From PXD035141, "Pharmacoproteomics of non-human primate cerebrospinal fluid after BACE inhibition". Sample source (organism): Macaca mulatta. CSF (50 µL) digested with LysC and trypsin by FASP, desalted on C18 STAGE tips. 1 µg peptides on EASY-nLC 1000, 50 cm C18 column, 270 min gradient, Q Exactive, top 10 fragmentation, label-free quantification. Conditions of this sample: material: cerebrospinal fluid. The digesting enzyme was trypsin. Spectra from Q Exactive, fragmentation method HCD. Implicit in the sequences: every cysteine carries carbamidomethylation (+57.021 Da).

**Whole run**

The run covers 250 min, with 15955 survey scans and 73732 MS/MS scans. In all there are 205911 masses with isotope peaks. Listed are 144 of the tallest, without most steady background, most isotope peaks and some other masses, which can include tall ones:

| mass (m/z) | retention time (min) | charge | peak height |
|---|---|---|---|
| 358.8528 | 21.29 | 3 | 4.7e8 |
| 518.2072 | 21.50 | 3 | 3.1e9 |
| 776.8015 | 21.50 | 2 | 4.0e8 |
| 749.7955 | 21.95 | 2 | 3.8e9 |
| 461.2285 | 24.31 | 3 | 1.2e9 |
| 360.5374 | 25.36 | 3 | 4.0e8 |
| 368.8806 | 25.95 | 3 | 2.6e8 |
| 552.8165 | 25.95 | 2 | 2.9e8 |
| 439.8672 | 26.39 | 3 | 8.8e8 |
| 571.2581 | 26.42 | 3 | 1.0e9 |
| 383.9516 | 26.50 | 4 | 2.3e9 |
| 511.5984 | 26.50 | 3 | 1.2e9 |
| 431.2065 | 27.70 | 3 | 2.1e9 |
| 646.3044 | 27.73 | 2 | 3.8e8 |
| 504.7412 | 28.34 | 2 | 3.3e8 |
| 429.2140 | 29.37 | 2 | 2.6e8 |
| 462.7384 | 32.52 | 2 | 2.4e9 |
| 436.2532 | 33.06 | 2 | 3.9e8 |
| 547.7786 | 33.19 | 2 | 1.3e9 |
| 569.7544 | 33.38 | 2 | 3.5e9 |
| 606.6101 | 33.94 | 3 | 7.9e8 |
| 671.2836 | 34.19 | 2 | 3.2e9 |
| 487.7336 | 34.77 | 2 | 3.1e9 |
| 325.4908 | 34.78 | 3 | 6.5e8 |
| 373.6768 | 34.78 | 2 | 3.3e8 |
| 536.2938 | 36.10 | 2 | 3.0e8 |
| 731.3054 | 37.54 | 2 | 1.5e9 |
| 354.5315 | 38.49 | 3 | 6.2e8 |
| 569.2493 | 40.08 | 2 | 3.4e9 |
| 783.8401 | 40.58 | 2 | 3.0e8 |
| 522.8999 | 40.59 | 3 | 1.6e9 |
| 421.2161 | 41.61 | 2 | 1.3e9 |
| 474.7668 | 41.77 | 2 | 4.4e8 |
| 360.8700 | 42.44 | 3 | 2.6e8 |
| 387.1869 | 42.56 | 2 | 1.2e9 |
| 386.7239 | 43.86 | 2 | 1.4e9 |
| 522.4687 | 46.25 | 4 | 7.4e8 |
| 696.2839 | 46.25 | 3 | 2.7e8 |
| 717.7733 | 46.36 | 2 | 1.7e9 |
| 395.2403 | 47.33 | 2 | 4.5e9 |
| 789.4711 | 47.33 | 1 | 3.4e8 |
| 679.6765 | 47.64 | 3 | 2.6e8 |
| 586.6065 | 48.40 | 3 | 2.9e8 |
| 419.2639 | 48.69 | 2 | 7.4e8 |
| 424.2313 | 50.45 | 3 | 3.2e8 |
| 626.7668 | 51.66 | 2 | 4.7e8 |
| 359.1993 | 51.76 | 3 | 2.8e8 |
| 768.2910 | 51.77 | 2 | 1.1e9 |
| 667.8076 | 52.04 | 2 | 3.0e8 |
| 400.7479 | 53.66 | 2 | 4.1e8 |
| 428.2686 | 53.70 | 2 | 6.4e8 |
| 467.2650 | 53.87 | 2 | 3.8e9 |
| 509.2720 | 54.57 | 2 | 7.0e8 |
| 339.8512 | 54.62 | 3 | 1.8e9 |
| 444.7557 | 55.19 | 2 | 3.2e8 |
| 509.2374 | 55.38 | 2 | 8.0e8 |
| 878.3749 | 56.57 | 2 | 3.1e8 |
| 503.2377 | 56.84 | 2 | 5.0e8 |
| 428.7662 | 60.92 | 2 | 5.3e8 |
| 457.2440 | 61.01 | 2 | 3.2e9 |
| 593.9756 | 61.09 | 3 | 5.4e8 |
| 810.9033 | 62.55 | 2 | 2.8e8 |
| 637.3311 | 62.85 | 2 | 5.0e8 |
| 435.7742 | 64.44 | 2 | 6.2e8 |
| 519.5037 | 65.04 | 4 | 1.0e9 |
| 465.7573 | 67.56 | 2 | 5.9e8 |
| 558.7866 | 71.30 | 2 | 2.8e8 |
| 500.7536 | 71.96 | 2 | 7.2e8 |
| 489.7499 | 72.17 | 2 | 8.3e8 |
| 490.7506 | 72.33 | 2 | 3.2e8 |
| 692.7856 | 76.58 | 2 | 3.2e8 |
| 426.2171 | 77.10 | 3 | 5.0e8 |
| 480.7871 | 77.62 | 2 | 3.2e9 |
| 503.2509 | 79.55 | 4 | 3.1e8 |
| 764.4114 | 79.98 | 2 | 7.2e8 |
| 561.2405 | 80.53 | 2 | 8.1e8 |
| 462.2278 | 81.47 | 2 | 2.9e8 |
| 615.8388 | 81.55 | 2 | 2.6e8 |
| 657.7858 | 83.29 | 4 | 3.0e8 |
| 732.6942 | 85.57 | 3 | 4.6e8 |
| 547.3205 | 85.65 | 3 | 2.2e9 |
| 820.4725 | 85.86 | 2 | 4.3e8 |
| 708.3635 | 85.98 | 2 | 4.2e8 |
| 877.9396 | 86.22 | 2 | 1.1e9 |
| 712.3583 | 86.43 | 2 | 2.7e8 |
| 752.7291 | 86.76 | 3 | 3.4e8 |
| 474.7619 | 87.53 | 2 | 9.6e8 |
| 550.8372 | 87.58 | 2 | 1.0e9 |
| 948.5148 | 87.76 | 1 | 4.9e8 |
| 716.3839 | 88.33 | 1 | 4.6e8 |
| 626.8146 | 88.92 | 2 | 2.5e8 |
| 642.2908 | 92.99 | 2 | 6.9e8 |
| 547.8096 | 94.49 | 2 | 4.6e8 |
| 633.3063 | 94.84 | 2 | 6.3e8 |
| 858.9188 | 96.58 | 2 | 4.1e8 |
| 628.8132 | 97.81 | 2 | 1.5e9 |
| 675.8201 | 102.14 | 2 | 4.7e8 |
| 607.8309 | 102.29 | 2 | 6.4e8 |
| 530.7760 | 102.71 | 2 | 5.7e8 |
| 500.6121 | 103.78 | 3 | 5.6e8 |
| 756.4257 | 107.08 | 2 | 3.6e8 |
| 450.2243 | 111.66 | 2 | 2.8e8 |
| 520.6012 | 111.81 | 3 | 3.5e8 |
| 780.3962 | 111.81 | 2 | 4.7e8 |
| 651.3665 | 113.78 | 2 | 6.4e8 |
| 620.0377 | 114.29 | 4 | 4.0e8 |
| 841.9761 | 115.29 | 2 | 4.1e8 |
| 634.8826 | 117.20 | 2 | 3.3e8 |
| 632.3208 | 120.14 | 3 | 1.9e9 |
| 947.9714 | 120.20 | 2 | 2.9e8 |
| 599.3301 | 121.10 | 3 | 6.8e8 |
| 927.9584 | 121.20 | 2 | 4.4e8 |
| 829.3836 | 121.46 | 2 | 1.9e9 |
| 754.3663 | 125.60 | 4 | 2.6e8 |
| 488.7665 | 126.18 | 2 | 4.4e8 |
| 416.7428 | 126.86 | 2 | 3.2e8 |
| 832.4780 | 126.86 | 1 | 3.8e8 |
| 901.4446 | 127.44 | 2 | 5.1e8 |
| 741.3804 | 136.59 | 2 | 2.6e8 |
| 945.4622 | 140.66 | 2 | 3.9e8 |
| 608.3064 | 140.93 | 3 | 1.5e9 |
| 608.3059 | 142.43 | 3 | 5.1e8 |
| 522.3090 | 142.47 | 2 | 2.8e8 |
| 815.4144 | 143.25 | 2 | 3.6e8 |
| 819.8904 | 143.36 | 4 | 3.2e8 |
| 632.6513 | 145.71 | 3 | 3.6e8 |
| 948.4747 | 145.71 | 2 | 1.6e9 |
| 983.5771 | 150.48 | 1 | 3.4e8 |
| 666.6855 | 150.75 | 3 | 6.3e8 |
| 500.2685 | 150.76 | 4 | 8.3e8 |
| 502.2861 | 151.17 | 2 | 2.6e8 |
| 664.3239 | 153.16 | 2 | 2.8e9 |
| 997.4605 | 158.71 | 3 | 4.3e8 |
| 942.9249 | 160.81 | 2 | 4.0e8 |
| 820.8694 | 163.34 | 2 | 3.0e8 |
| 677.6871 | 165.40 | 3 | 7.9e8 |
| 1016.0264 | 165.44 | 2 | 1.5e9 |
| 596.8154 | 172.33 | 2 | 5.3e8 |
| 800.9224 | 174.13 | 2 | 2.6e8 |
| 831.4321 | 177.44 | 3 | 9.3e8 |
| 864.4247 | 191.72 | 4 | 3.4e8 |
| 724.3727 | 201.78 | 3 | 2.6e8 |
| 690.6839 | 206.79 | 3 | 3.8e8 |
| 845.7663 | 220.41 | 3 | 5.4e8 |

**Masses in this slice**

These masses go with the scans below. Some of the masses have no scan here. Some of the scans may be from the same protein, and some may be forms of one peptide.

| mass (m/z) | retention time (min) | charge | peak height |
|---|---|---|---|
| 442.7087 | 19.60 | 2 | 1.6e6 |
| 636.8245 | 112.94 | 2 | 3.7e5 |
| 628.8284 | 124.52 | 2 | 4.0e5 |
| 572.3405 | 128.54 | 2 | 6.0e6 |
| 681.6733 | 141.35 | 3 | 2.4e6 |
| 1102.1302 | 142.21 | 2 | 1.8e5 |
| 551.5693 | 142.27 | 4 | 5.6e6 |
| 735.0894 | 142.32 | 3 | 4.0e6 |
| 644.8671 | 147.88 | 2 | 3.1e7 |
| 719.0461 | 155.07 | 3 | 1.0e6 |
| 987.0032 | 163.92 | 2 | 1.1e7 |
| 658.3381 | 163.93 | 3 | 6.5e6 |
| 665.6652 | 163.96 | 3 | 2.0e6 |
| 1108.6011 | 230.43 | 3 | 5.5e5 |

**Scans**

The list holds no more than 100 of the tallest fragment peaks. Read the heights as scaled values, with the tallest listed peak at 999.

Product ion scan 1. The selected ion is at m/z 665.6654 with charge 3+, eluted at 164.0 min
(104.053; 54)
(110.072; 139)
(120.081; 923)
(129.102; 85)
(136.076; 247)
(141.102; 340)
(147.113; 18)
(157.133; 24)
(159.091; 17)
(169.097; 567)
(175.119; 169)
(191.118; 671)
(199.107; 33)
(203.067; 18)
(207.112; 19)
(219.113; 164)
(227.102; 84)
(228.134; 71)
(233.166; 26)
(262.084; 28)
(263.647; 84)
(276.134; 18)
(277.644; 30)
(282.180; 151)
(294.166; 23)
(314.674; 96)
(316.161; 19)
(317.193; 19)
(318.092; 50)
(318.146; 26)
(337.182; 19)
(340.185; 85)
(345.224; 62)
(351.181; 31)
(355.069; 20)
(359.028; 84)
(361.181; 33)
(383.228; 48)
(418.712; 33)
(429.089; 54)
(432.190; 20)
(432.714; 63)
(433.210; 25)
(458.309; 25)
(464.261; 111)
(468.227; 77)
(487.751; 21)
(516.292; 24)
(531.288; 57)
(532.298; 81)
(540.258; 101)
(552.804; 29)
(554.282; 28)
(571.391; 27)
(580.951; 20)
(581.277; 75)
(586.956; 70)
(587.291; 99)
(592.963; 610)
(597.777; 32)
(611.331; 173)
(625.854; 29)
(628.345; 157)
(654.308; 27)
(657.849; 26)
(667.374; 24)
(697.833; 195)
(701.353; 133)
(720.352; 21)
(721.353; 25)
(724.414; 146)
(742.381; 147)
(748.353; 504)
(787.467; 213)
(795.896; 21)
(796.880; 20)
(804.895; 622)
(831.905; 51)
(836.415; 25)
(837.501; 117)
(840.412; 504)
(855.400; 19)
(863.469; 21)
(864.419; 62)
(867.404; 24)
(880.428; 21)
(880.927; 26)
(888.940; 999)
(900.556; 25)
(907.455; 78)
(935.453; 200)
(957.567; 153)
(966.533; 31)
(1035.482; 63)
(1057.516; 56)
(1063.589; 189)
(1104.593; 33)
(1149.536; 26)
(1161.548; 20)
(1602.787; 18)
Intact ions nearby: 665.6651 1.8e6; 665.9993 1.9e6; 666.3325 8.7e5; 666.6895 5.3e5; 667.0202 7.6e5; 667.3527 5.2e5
Fragment ions: 175.12 = y1 +R, 361.18 = y3 +GE, 531.29 = y5 +GL, 628.35 = y6 +P, 314.67 = y6²⁺, 742.38 = y7 +N, 540.26 = y10²⁺ +LSD(na), 597.78 = y11²⁺ +D, 654.31 = y12²⁺ +L, 697.83 = y13²⁺ +S, 748.35 = y14²⁺ +T, 804.90 = y15²⁺ +L, 840.41 = y16²⁺ +A, 888.94 = y17²⁺ +P, 592.96 = y17³⁺, 219.11 = b2 +AF, 316.16 = b3 +P, 795.90 = y15-H2O²⁺, 831.91 = y16-NH3²⁺, 880.43 = y17-NH3²⁺, 191.12 = a2, 141.10 = int(PA-CO), 169.10 = int(PA), 228.13 = int(GLG), 282.18 = int(PAL), 383.23 = int(PALT), 120.08 = F immonium, 880.93 = y17-NH3²⁺ isotope
Plausible peptides:
* AFPALTSLDLSDNPGLGER, carrying a sodium ion in place of a proton (+21.982 Da) at an undetermined site (prob. 0.90)

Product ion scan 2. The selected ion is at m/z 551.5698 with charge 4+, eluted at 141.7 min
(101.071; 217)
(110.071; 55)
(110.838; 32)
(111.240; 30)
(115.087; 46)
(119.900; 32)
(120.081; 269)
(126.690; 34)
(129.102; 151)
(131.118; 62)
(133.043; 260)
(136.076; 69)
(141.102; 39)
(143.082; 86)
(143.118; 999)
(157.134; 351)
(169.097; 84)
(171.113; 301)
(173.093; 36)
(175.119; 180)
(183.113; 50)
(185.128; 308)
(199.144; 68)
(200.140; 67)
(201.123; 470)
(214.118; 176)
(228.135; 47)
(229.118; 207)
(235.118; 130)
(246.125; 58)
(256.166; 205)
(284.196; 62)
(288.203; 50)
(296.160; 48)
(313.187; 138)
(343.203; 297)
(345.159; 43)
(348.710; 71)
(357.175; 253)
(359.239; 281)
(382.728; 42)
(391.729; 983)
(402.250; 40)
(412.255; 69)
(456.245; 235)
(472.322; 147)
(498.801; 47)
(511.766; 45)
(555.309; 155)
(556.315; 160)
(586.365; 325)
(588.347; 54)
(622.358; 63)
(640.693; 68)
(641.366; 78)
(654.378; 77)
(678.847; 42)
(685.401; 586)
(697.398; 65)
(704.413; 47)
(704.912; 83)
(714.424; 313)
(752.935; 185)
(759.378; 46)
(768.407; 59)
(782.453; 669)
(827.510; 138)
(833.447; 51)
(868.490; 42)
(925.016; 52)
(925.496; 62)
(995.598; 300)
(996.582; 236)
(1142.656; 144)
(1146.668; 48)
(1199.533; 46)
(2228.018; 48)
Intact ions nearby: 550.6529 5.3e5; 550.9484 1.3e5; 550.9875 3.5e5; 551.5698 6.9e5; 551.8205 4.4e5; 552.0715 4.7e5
Fragment ions: 175.12 = y1 +R, 288.20 = y2 +L, 359.24 = y3 +A, 472.32 = y4 +L, 586.37 = y5 +N, 714.42 = y6 +Q, 827.51 = y7 +L, 995.60 = y9 +PA, 1142.66 = y10 +F, 704.41 = y12²⁺ +HK, 752.94 = y13²⁺ +P, 925.02 = y16²⁺ +ALC, 640.69 = y17³⁺ +A, 171.11 = b2 +GL, 284.20 = b3 +I, 697.40 = y6-NH3, 143.12 = a2, 256.17 = int(IAA), 313.19 = int(ALQ), 345.16 = int(ALC), 412.26 = int(NLAL), 101.07 = Q immonium, 110.07 = H immonium, 120.08 = F immonium, 133.04 = C(cam) immonium
Plausible peptides:
* GLIAALCPHKFPALQNLALR (prob. 0.99)

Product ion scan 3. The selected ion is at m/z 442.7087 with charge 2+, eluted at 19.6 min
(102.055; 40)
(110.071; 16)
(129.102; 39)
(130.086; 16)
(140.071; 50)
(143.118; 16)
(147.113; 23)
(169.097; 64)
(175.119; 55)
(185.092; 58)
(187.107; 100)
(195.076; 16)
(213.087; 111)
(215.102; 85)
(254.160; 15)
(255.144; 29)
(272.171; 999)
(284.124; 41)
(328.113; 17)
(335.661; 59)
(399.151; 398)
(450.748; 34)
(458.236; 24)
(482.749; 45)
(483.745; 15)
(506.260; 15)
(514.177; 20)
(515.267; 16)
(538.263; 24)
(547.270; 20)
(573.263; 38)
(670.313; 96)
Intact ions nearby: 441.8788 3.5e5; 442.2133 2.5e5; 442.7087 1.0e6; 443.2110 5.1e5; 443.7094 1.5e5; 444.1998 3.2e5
Fragment ions: 175.12 = y1 +R, 272.17 = y2 +P, 458.24 = y4 +AD, 573.26 = y5 +D, 670.31 = y6 +P, 335.66 = y6²⁺, 215.10 = b2 +VD, 254.16 = y2-H2O, 255.14 = y2-NH3, 187.11 = a2, 185.09 = int(DP-CO), 213.09 = int(DP), 284.12 = int(PDA), 328.11 = int(DPD), 399.15 = int(DPDA)
Plausible peptides:
* VDPDADPR (prob. 0.99)

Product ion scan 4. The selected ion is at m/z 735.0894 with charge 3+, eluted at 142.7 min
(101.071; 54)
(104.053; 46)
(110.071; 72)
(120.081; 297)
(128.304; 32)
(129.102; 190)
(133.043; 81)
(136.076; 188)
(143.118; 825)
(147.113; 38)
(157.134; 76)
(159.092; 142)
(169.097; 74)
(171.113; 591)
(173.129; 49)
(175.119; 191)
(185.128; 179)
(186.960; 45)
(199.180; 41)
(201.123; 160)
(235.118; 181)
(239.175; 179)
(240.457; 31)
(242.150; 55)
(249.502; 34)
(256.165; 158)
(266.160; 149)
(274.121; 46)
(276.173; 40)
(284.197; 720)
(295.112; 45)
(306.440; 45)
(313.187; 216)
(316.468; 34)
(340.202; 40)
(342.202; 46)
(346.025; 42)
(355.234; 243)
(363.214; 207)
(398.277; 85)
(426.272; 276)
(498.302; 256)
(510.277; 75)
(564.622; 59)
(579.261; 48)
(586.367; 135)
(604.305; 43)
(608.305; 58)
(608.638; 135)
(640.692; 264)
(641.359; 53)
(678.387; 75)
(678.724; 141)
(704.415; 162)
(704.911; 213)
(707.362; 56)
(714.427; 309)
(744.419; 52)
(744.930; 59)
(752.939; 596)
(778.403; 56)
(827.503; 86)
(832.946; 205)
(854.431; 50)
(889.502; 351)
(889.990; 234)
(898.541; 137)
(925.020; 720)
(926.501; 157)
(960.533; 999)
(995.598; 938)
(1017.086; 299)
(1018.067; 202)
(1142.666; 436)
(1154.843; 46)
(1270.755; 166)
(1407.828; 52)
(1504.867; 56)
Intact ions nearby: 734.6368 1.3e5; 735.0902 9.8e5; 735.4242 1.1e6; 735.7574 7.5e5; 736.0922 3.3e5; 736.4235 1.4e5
The same neutral mass as scan 2, in a different charge state. Shared peaks include scan 2's y6, y7, y9, y10, y12²⁺, y13²⁺, y16²⁺ and y17³⁺.
Fragment ions: 175.12 = y1 +R, 586.37 = y5, 714.43 = y6 +Q, 827.50 = y7 +L, 898.54 = y8 +A, 995.60 = y9 +P, 498.30 = y9²⁺, 1142.67 = y10 +F, 1270.76 = y11 +K, 1407.83 = y12 +H, 704.42 = y12²⁺, 1504.87 = y13 +P, 752.94 = y13²⁺, 832.95 = y14²⁺ +C, 889.50 = y15²⁺ +L, 925.02 = y16²⁺ +A, 960.53 = y17²⁺ +A, 640.69 = y17³⁺, 1017.09 = y18²⁺ +I, 678.39 = y18³⁺, 171.11 = b2 +GL, 284.20 = b3 +I, 355.23 = b4 +A, 426.27 = b5 +A, 744.42 = y13-NH3²⁺, 143.12 = a2, 398.28 = a5, 157.13 = int(IA-CO), 169.10 = int(PA), 185.13 = int(IA), 235.12 = int(PH), 242.15 = int(LQ), 256.17 = int(IAA), 266.16 = int(HK), 274.12 = int(LC), 313.19 = int(ALQ), 363.21 = int(PHK), 101.07 = Q immonium, 110.07 = H immonium, 120.08 = F immonium, 133.04 = C(cam) immonium, 678.72 = y18³⁺ isotope, 704.91 = y12²⁺ isotope
Plausible peptides:
* GLIAALCPHKFPALQNLALR (prob. 0.99)

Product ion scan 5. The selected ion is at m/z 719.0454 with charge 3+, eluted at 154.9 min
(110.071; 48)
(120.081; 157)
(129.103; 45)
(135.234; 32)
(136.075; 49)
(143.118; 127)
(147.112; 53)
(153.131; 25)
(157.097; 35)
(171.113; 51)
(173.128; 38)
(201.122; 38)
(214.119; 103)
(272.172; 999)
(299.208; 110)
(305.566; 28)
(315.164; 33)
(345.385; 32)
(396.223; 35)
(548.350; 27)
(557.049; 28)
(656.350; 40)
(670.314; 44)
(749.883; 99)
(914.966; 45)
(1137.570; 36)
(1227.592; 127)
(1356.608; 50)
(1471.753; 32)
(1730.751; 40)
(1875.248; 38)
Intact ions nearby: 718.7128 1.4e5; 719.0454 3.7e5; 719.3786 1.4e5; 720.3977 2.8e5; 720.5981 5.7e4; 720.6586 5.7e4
Fragment ions: 272.17 = y2 +PR, 670.31 = y6, 749.88 = y13²⁺, 157.10 = b2 +VG, 214.12 = b3 +G, 656.35 = b7, 396.22 = b5-H2O, 129.10 = a2, 143.12 = int(GL-CO), 171.11 = int(GL), 173.13 = int(LS-CO), 201.12 = int(LS), 315.16 = int(GGLS), 120.08 = F immonium
Plausible peptides:
* VGGLSLEPFLTRVDPDADPR at M+1 (prob. 0.90)

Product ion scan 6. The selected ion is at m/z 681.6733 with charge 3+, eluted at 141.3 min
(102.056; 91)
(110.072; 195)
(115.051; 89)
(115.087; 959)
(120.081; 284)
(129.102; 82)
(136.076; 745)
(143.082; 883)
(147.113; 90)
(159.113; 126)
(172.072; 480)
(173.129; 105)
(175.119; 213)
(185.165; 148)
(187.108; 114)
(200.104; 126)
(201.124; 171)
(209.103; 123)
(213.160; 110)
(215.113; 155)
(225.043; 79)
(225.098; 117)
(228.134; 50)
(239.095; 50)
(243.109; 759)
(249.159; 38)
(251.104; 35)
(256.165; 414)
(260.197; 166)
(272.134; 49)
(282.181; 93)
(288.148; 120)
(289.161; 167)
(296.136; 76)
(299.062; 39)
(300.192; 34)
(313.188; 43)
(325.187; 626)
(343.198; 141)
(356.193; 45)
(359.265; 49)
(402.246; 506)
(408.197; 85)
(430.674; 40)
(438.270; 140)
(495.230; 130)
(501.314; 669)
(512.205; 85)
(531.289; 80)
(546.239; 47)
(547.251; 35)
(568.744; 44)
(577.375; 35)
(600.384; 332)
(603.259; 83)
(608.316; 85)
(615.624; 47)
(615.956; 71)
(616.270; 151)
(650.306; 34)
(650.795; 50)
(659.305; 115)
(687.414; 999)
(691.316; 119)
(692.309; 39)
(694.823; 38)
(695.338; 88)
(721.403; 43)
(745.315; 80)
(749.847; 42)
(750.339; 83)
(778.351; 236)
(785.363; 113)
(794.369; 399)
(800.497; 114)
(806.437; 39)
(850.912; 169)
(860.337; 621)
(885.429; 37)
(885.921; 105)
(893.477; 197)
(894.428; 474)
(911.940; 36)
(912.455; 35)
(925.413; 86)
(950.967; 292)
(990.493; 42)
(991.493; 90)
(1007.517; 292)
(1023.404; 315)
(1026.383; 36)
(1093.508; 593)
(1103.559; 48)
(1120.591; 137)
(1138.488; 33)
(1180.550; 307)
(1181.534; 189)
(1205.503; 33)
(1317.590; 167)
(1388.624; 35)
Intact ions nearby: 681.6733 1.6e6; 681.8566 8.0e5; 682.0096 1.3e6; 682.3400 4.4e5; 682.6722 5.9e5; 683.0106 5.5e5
Fragment ions: 175.12 = y1 +R, 402.25 = y3 +QV, 531.29 = y4 +E, 691.32 = y5 +C, 778.35 = y6 +S, 925.41 = y7 +F, 1093.51 = y9 +PA, 547.25 = y9²⁺, 1180.55 = y10 +S, 1317.59 = y11 +H, 659.31 = y11²⁺, 1388.62 = y12 +A, 694.82 = y12²⁺, 794.37 = y14²⁺ +AQ, 850.91 = y15²⁺ +I, 894.43 = y16²⁺ +S, 950.97 = y17²⁺ +L, 143.08 = b1 +(carb)-V, 256.17 = b2 +L, 343.20 = b3 +S, 650.31 = y11-H2O²⁺, 650.80 = y11-NH3²⁺, 749.85 = y13-H2O²⁺, 750.34 = y13-NH3²⁺, 785.36 = y14-H2O²⁺, 885.92 = y16-NH3²⁺, 325.19 = b3-H2O, 438.27 = b4-H2O, 115.09 = a1, 173.13 = int(LS-CO), 200.10 = int(AQ), 201.12 = int(LS), 209.10 = int(AH), 225.10 = int(HS), 228.13 = int(QV), 296.14 = int(AHS), 313.19 = int(IAQ), 408.20 = int(AQAH), 102.06 = E immonium, 110.07 = H immonium, 120.08 = F immonium
Plausible peptides:
* (carb)-VLSIAQAHSPAFSCEQVR (prob. 0.90)

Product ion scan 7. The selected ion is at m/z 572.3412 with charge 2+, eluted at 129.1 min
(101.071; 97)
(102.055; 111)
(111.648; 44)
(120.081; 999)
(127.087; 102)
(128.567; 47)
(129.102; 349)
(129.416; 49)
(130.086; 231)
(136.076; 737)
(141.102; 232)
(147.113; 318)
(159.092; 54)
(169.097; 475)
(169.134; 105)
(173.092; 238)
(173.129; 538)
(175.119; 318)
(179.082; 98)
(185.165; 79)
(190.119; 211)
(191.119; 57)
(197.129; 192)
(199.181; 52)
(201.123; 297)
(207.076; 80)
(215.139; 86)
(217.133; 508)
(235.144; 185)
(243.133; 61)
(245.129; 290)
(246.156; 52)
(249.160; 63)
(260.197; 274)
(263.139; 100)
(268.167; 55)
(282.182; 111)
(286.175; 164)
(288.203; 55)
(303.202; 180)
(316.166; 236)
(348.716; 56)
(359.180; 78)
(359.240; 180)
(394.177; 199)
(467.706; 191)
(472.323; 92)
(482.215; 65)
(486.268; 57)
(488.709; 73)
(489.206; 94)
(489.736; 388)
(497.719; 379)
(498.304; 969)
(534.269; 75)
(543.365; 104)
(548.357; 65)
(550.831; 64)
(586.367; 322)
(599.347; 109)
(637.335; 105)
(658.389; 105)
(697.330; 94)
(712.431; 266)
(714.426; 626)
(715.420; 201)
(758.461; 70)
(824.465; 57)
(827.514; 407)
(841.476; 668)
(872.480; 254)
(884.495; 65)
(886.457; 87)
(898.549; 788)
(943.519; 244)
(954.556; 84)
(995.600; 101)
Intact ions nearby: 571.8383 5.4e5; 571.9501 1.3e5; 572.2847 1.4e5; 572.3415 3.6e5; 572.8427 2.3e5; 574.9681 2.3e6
Fragment ions: 175.12 = y1 +R, 288.20 = y2 +L, 359.24 = y3 +A, 472.32 = y4 +L, 586.37 = y5 +N, 714.43 = y6 +Q, 827.51 = y7 +L, 898.55 = y8 +A, 995.60 = y9 +P, 498.30 = y9²⁺, 245.13 = b2 +FP, 316.17 = b3 +A, 217.13 = a2, 282.18 = int(PAL), 101.07 = Q immonium, 120.08 = F immonium
Plausible peptides:
* FPALQNLALR at M+1 (prob. 0.99)

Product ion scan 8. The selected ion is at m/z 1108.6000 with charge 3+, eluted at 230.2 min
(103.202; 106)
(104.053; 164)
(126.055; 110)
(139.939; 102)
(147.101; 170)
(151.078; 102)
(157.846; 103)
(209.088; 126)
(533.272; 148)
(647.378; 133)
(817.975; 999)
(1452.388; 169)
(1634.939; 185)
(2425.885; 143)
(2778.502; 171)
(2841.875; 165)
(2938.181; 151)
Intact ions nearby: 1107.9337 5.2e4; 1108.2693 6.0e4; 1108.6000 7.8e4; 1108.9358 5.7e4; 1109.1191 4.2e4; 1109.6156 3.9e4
Fragment ions: 1634.94 = y16, 817.98 = y16²⁺, 647.38 = int(PPLPLE), 104.05 = M immonium
Plausible peptides:
* LQELTLEDLEITGTMPPLPLEATGLALSSLR at M+2 (prob. 0.55)

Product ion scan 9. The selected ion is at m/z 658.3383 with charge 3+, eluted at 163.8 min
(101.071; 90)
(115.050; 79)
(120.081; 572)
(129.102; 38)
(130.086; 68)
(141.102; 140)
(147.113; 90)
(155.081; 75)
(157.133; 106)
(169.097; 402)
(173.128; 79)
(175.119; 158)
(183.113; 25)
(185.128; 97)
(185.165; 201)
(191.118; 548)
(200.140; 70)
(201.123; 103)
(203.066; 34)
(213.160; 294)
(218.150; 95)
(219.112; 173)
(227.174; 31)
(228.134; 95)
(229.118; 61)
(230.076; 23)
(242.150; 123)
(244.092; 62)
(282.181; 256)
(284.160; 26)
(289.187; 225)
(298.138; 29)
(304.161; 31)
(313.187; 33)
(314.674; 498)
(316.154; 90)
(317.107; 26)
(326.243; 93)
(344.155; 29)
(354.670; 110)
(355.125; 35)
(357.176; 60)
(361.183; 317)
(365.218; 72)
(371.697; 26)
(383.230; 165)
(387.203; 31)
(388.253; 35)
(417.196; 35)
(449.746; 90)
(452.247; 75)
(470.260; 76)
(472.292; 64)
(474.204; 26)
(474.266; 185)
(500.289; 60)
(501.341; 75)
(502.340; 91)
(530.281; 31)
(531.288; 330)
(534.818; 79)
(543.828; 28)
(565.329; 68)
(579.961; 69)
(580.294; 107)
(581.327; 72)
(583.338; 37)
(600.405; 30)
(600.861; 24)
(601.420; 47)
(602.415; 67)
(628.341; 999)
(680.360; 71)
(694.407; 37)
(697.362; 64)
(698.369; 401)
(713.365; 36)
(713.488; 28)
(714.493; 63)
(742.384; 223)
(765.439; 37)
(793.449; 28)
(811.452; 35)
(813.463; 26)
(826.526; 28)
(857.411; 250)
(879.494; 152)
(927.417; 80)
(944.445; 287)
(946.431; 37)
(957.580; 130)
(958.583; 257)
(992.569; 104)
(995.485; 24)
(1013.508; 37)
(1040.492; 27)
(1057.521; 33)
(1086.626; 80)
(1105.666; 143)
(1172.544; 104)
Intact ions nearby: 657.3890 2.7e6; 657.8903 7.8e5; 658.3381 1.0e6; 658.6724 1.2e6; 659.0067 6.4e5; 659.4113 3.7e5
Compared with scan 1, this peptide measures about 21.98 Da lighter. Shared peaks include scan 1's b2, y1, y3, y5, y6, y6²⁺ and y7.
Fragment ions: 175.12 = y1 +R, 304.16 = y2 +E, 361.18 = y3 +G, 474.27 = y4 +L, 531.29 = y5 +G, 628.34 = y6 +P, 314.67 = y6²⁺, 742.38 = y7 +N, 371.70 = y7²⁺, 857.41 = y8 +D, 944.45 = y9 +S, 1057.52 = y10 +L, 1172.54 = y11 +D, 219.11 = b2 +AF, 387.20 = b4 +PA, 500.29 = b5 +L, 344.16 = y3-NH3, 927.42 = y9-NH3, 1040.49 = y10-NH3, 191.12 = a2, 472.29 = a5, 141.10 = int(PA-CO), 155.08 = int(PG), 157.13 = int(AL-CO), 169.10 = int(PA), 173.13 = int(SL-CO), 183.11 = int(SL-H2O), 185.13 = int(AL), 201.12 = int(SL), 203.07 = int(SD), 228.13 = int(GLG), 229.12 = int(LD), 230.08 = int(DN), 282.18 = int(PAL), 317.11 = int(SDN), 357.18 = int(GLGE), 383.23 = int(PALT), 417.20 = int(TSLD), 470.26 = int(PALTS), 120.08 = F immonium
Plausible peptides:
* AFPALTSLDLSDNPGLGER (prob. 0.99)

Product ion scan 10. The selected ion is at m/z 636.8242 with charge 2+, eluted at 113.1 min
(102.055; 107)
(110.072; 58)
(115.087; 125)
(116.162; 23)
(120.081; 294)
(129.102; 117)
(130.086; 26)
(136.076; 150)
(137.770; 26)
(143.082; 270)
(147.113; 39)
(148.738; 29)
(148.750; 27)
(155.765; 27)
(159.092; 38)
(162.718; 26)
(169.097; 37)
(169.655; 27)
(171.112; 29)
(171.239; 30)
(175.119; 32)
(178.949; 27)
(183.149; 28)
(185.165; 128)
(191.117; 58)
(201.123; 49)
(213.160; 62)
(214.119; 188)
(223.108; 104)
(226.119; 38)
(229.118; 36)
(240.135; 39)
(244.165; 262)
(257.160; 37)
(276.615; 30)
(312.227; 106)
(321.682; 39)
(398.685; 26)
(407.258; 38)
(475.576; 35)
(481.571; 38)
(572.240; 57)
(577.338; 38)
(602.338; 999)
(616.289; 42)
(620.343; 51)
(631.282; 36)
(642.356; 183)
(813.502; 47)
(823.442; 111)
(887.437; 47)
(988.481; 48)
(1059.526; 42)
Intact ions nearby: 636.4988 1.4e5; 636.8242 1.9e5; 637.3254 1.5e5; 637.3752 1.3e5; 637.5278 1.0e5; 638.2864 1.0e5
Fragment ions: 175.12 = y1 +R, 616.29 = y4 +FM(ox)F, 887.44 = y7 +GTI, 988.48 = y8 +T, 1059.53 = y9 +A, 143.08 = b2 +AA, 214.12 = b3 +A, 823.44 = y7-CH4SO, 115.09 = a2, 120.08 = F immonium
Plausible peptides:
* AAAATGTIFM(ox)FR (prob. 0.99)

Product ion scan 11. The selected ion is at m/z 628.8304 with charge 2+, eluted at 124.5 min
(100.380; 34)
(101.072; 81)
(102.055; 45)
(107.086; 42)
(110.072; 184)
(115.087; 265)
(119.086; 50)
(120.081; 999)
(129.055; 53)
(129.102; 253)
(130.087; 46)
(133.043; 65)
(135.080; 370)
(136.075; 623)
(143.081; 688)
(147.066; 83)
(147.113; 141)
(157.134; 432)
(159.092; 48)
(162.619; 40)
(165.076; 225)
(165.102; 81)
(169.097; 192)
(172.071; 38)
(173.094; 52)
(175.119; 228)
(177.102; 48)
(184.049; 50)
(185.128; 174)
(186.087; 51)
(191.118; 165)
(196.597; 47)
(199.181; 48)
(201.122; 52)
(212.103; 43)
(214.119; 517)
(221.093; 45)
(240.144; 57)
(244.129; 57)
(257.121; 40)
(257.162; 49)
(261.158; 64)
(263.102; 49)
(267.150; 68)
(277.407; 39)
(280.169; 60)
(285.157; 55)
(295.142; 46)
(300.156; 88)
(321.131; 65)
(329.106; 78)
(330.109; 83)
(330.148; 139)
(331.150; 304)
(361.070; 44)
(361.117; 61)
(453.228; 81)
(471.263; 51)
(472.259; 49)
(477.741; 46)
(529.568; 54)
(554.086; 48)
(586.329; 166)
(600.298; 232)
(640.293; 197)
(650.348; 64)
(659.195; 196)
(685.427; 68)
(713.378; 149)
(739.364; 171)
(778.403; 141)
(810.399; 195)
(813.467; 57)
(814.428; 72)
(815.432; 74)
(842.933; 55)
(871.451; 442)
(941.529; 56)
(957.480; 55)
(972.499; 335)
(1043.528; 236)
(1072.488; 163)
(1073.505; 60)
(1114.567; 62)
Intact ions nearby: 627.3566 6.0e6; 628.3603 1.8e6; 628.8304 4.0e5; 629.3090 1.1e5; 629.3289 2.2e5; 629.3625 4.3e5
Relative to scan 10, the neutral mass is about 15.99 Da lighter. The peaks in common include scan 10's b2, b3 and y1. Shifted by that mass: that scan's y4 to 600.30, y7 to 871.45, y8 to 972.50, y9 to 1043.53.
Fragment ions: 175.12 = y1 +R, 453.23 = y3 +MF, 600.30 = y4 +F, 713.38 = y5 +I, 814.43 = y6 +T, 871.45 = y7 +G, 972.50 = y8 +T, 1043.53 = y9 +A, 1114.57 = y10 +A, 143.08 = b2 +AA, 214.12 = b3 +A, 285.16 = b4 +A, 477.74 = y8-H2O²⁺, 267.15 = b4-H2O, 115.09 = a2, 257.16 = a4, 244.13 = int(AAT), 120.08 = F immonium, 815.43 = y6 isotope
Plausible peptides:
* AAAATGTIFMFR (prob. 0.90)
Apparently also in the isolation window: ALDFAVSEYNK, charge 2, m/z 628.81; its peaks: 147.11 = y1, 185.13 = b2, 261.16 = y2, 300.16 = b3, 640.29 = y5, 739.36 = y6, 810.40 = y7, 1072.49 = y9

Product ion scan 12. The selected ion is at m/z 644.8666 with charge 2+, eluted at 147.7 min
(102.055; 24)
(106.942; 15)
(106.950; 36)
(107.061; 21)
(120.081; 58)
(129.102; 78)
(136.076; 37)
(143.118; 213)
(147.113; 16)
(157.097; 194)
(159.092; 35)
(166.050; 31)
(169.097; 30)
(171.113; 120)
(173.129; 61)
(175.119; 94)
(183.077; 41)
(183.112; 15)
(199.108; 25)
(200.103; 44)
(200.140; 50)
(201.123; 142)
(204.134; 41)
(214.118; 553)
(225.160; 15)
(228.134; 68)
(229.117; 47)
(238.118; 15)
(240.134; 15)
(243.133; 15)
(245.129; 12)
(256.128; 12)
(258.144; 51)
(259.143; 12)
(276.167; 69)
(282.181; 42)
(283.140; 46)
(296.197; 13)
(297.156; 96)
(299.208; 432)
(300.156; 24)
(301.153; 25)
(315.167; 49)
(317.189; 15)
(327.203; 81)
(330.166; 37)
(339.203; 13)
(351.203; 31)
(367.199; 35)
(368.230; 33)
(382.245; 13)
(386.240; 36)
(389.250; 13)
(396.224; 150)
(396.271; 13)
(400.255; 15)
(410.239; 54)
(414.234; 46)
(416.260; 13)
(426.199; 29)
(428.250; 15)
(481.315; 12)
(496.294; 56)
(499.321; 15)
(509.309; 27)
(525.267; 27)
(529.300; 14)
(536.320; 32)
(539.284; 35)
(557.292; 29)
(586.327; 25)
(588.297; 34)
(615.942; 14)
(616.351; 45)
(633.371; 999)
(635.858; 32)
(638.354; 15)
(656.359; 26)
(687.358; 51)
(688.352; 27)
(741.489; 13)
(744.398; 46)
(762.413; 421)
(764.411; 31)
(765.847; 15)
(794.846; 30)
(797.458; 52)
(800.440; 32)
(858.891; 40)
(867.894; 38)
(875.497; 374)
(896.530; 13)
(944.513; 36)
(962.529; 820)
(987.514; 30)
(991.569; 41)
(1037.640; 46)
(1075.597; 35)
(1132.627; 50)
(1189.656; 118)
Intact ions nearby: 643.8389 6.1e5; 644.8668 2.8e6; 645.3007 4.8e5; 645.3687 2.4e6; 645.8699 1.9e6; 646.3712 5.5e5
Fragment ions: 175.12 = y1 +R, 276.17 = y2 +T, 389.25 = y3 +L, 536.32 = y4 +F, 633.37 = y5 +P, 762.41 = y6 +E, 875.50 = y7 +L, 962.53 = y8 +S, 1132.63 = y10 +GL, 1189.66 = y11 +G, 157.10 = b2 +VG, 214.12 = b3 +G, 327.20 = b4 +L, 414.23 = b5 +S, 656.36 = b7 +LE, 259.14 = y2-NH3, 616.35 = y5-NH3, 744.40 = y6-H2O, 944.51 = y8-H2O, 529.30 = y9-H2O²⁺, 586.33 = y11-H2O²⁺, 396.22 = b5-H2O, 509.31 = b6-H2O, 638.35 = b7-H2O, 129.10 = a2, 299.21 = a4, 386.24 = a5, 635.86 = p-H2O²⁺, 143.12 = int(GL-CO), 171.11 = int(GL), 173.13 = int(LS-CO), 183.11 = int(LS-H2O), 201.12 = int(LS), 228.13 = int(GGL), 240.13 = int(GLS-H2O), 243.13 = int(LE), 245.13 = int(PF), 258.14 = int(GLS), 315.17 = int(GGLS), 330.17 = int(SLE), 102.06 = E immonium, 120.08 = F immonium
Plausible peptides:
* VGGLSLEPFLTR (prob. 0.99)

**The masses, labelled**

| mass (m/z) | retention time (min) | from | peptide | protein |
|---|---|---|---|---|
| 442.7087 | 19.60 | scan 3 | VDPDADPR | Monocyte differentiation antigen CD14 (G7MUY7) |
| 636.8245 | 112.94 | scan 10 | AAAATGTIFM(ox)FR | Serpin domain-containing protein (G7MW29) |
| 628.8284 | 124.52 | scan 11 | AAAATGTIFMFR | Serpin domain-containing protein (G7MW29) |
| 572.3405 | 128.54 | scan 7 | FPALQNLALR at M+1 | Monocyte differentiation antigen CD14 (G7MUY7) |
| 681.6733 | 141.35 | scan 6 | (carb)-VLSIAQAHSPAFSCEQVR | Monocyte differentiation antigen CD14 (G7MUY7) |
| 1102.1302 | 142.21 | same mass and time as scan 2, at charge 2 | GLIAALCPHKFPALQNLALR | Monocyte differentiation antigen CD14 (G7MUY7) |
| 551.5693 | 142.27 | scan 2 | GLIAALCPHKFPALQNLALR | Monocyte differentiation antigen CD14 (G7MUY7) |
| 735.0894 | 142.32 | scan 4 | GLIAALCPHKFPALQNLALR | Monocyte differentiation antigen CD14 (G7MUY7) |
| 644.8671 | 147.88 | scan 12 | VGGLSLEPFLTR | Monocyte differentiation antigen CD14 (G7MUY7) |
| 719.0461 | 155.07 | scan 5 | VGGLSLEPFLTRVDPDADPR at M+1 | Monocyte differentiation antigen CD14 (G7MUY7) |
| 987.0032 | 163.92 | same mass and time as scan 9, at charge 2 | AFPALTSLDLSDNPGLGER | Monocyte differentiation antigen CD14 (G7MUY7) |
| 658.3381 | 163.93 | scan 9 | AFPALTSLDLSDNPGLGER | Monocyte differentiation antigen CD14 (G7MUY7) |
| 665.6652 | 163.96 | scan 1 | AFPALTSLDLSDNPGLGER plus a sodium ion in place of a proton (+21.982 Da), site not determined | Monocyte differentiation antigen CD14 (G7MUY7) |
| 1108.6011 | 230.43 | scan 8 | LQELTLEDLEITGTMPPLPLEATGLALSSLR at M+2 (uncertain) | Monocyte differentiation antigen CD14 (G7MUY7), if the peptide is right |

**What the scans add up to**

- Scans 1, 2, 3, 4, 5, 6, 7, 9 and 12: 7 peptides of Monocyte differentiation antigen CD14 (EGK_16922, G7MUY7). These scans cover residues 71-90 and 184-240 of its 385 residues. Scan 8 may belong here too.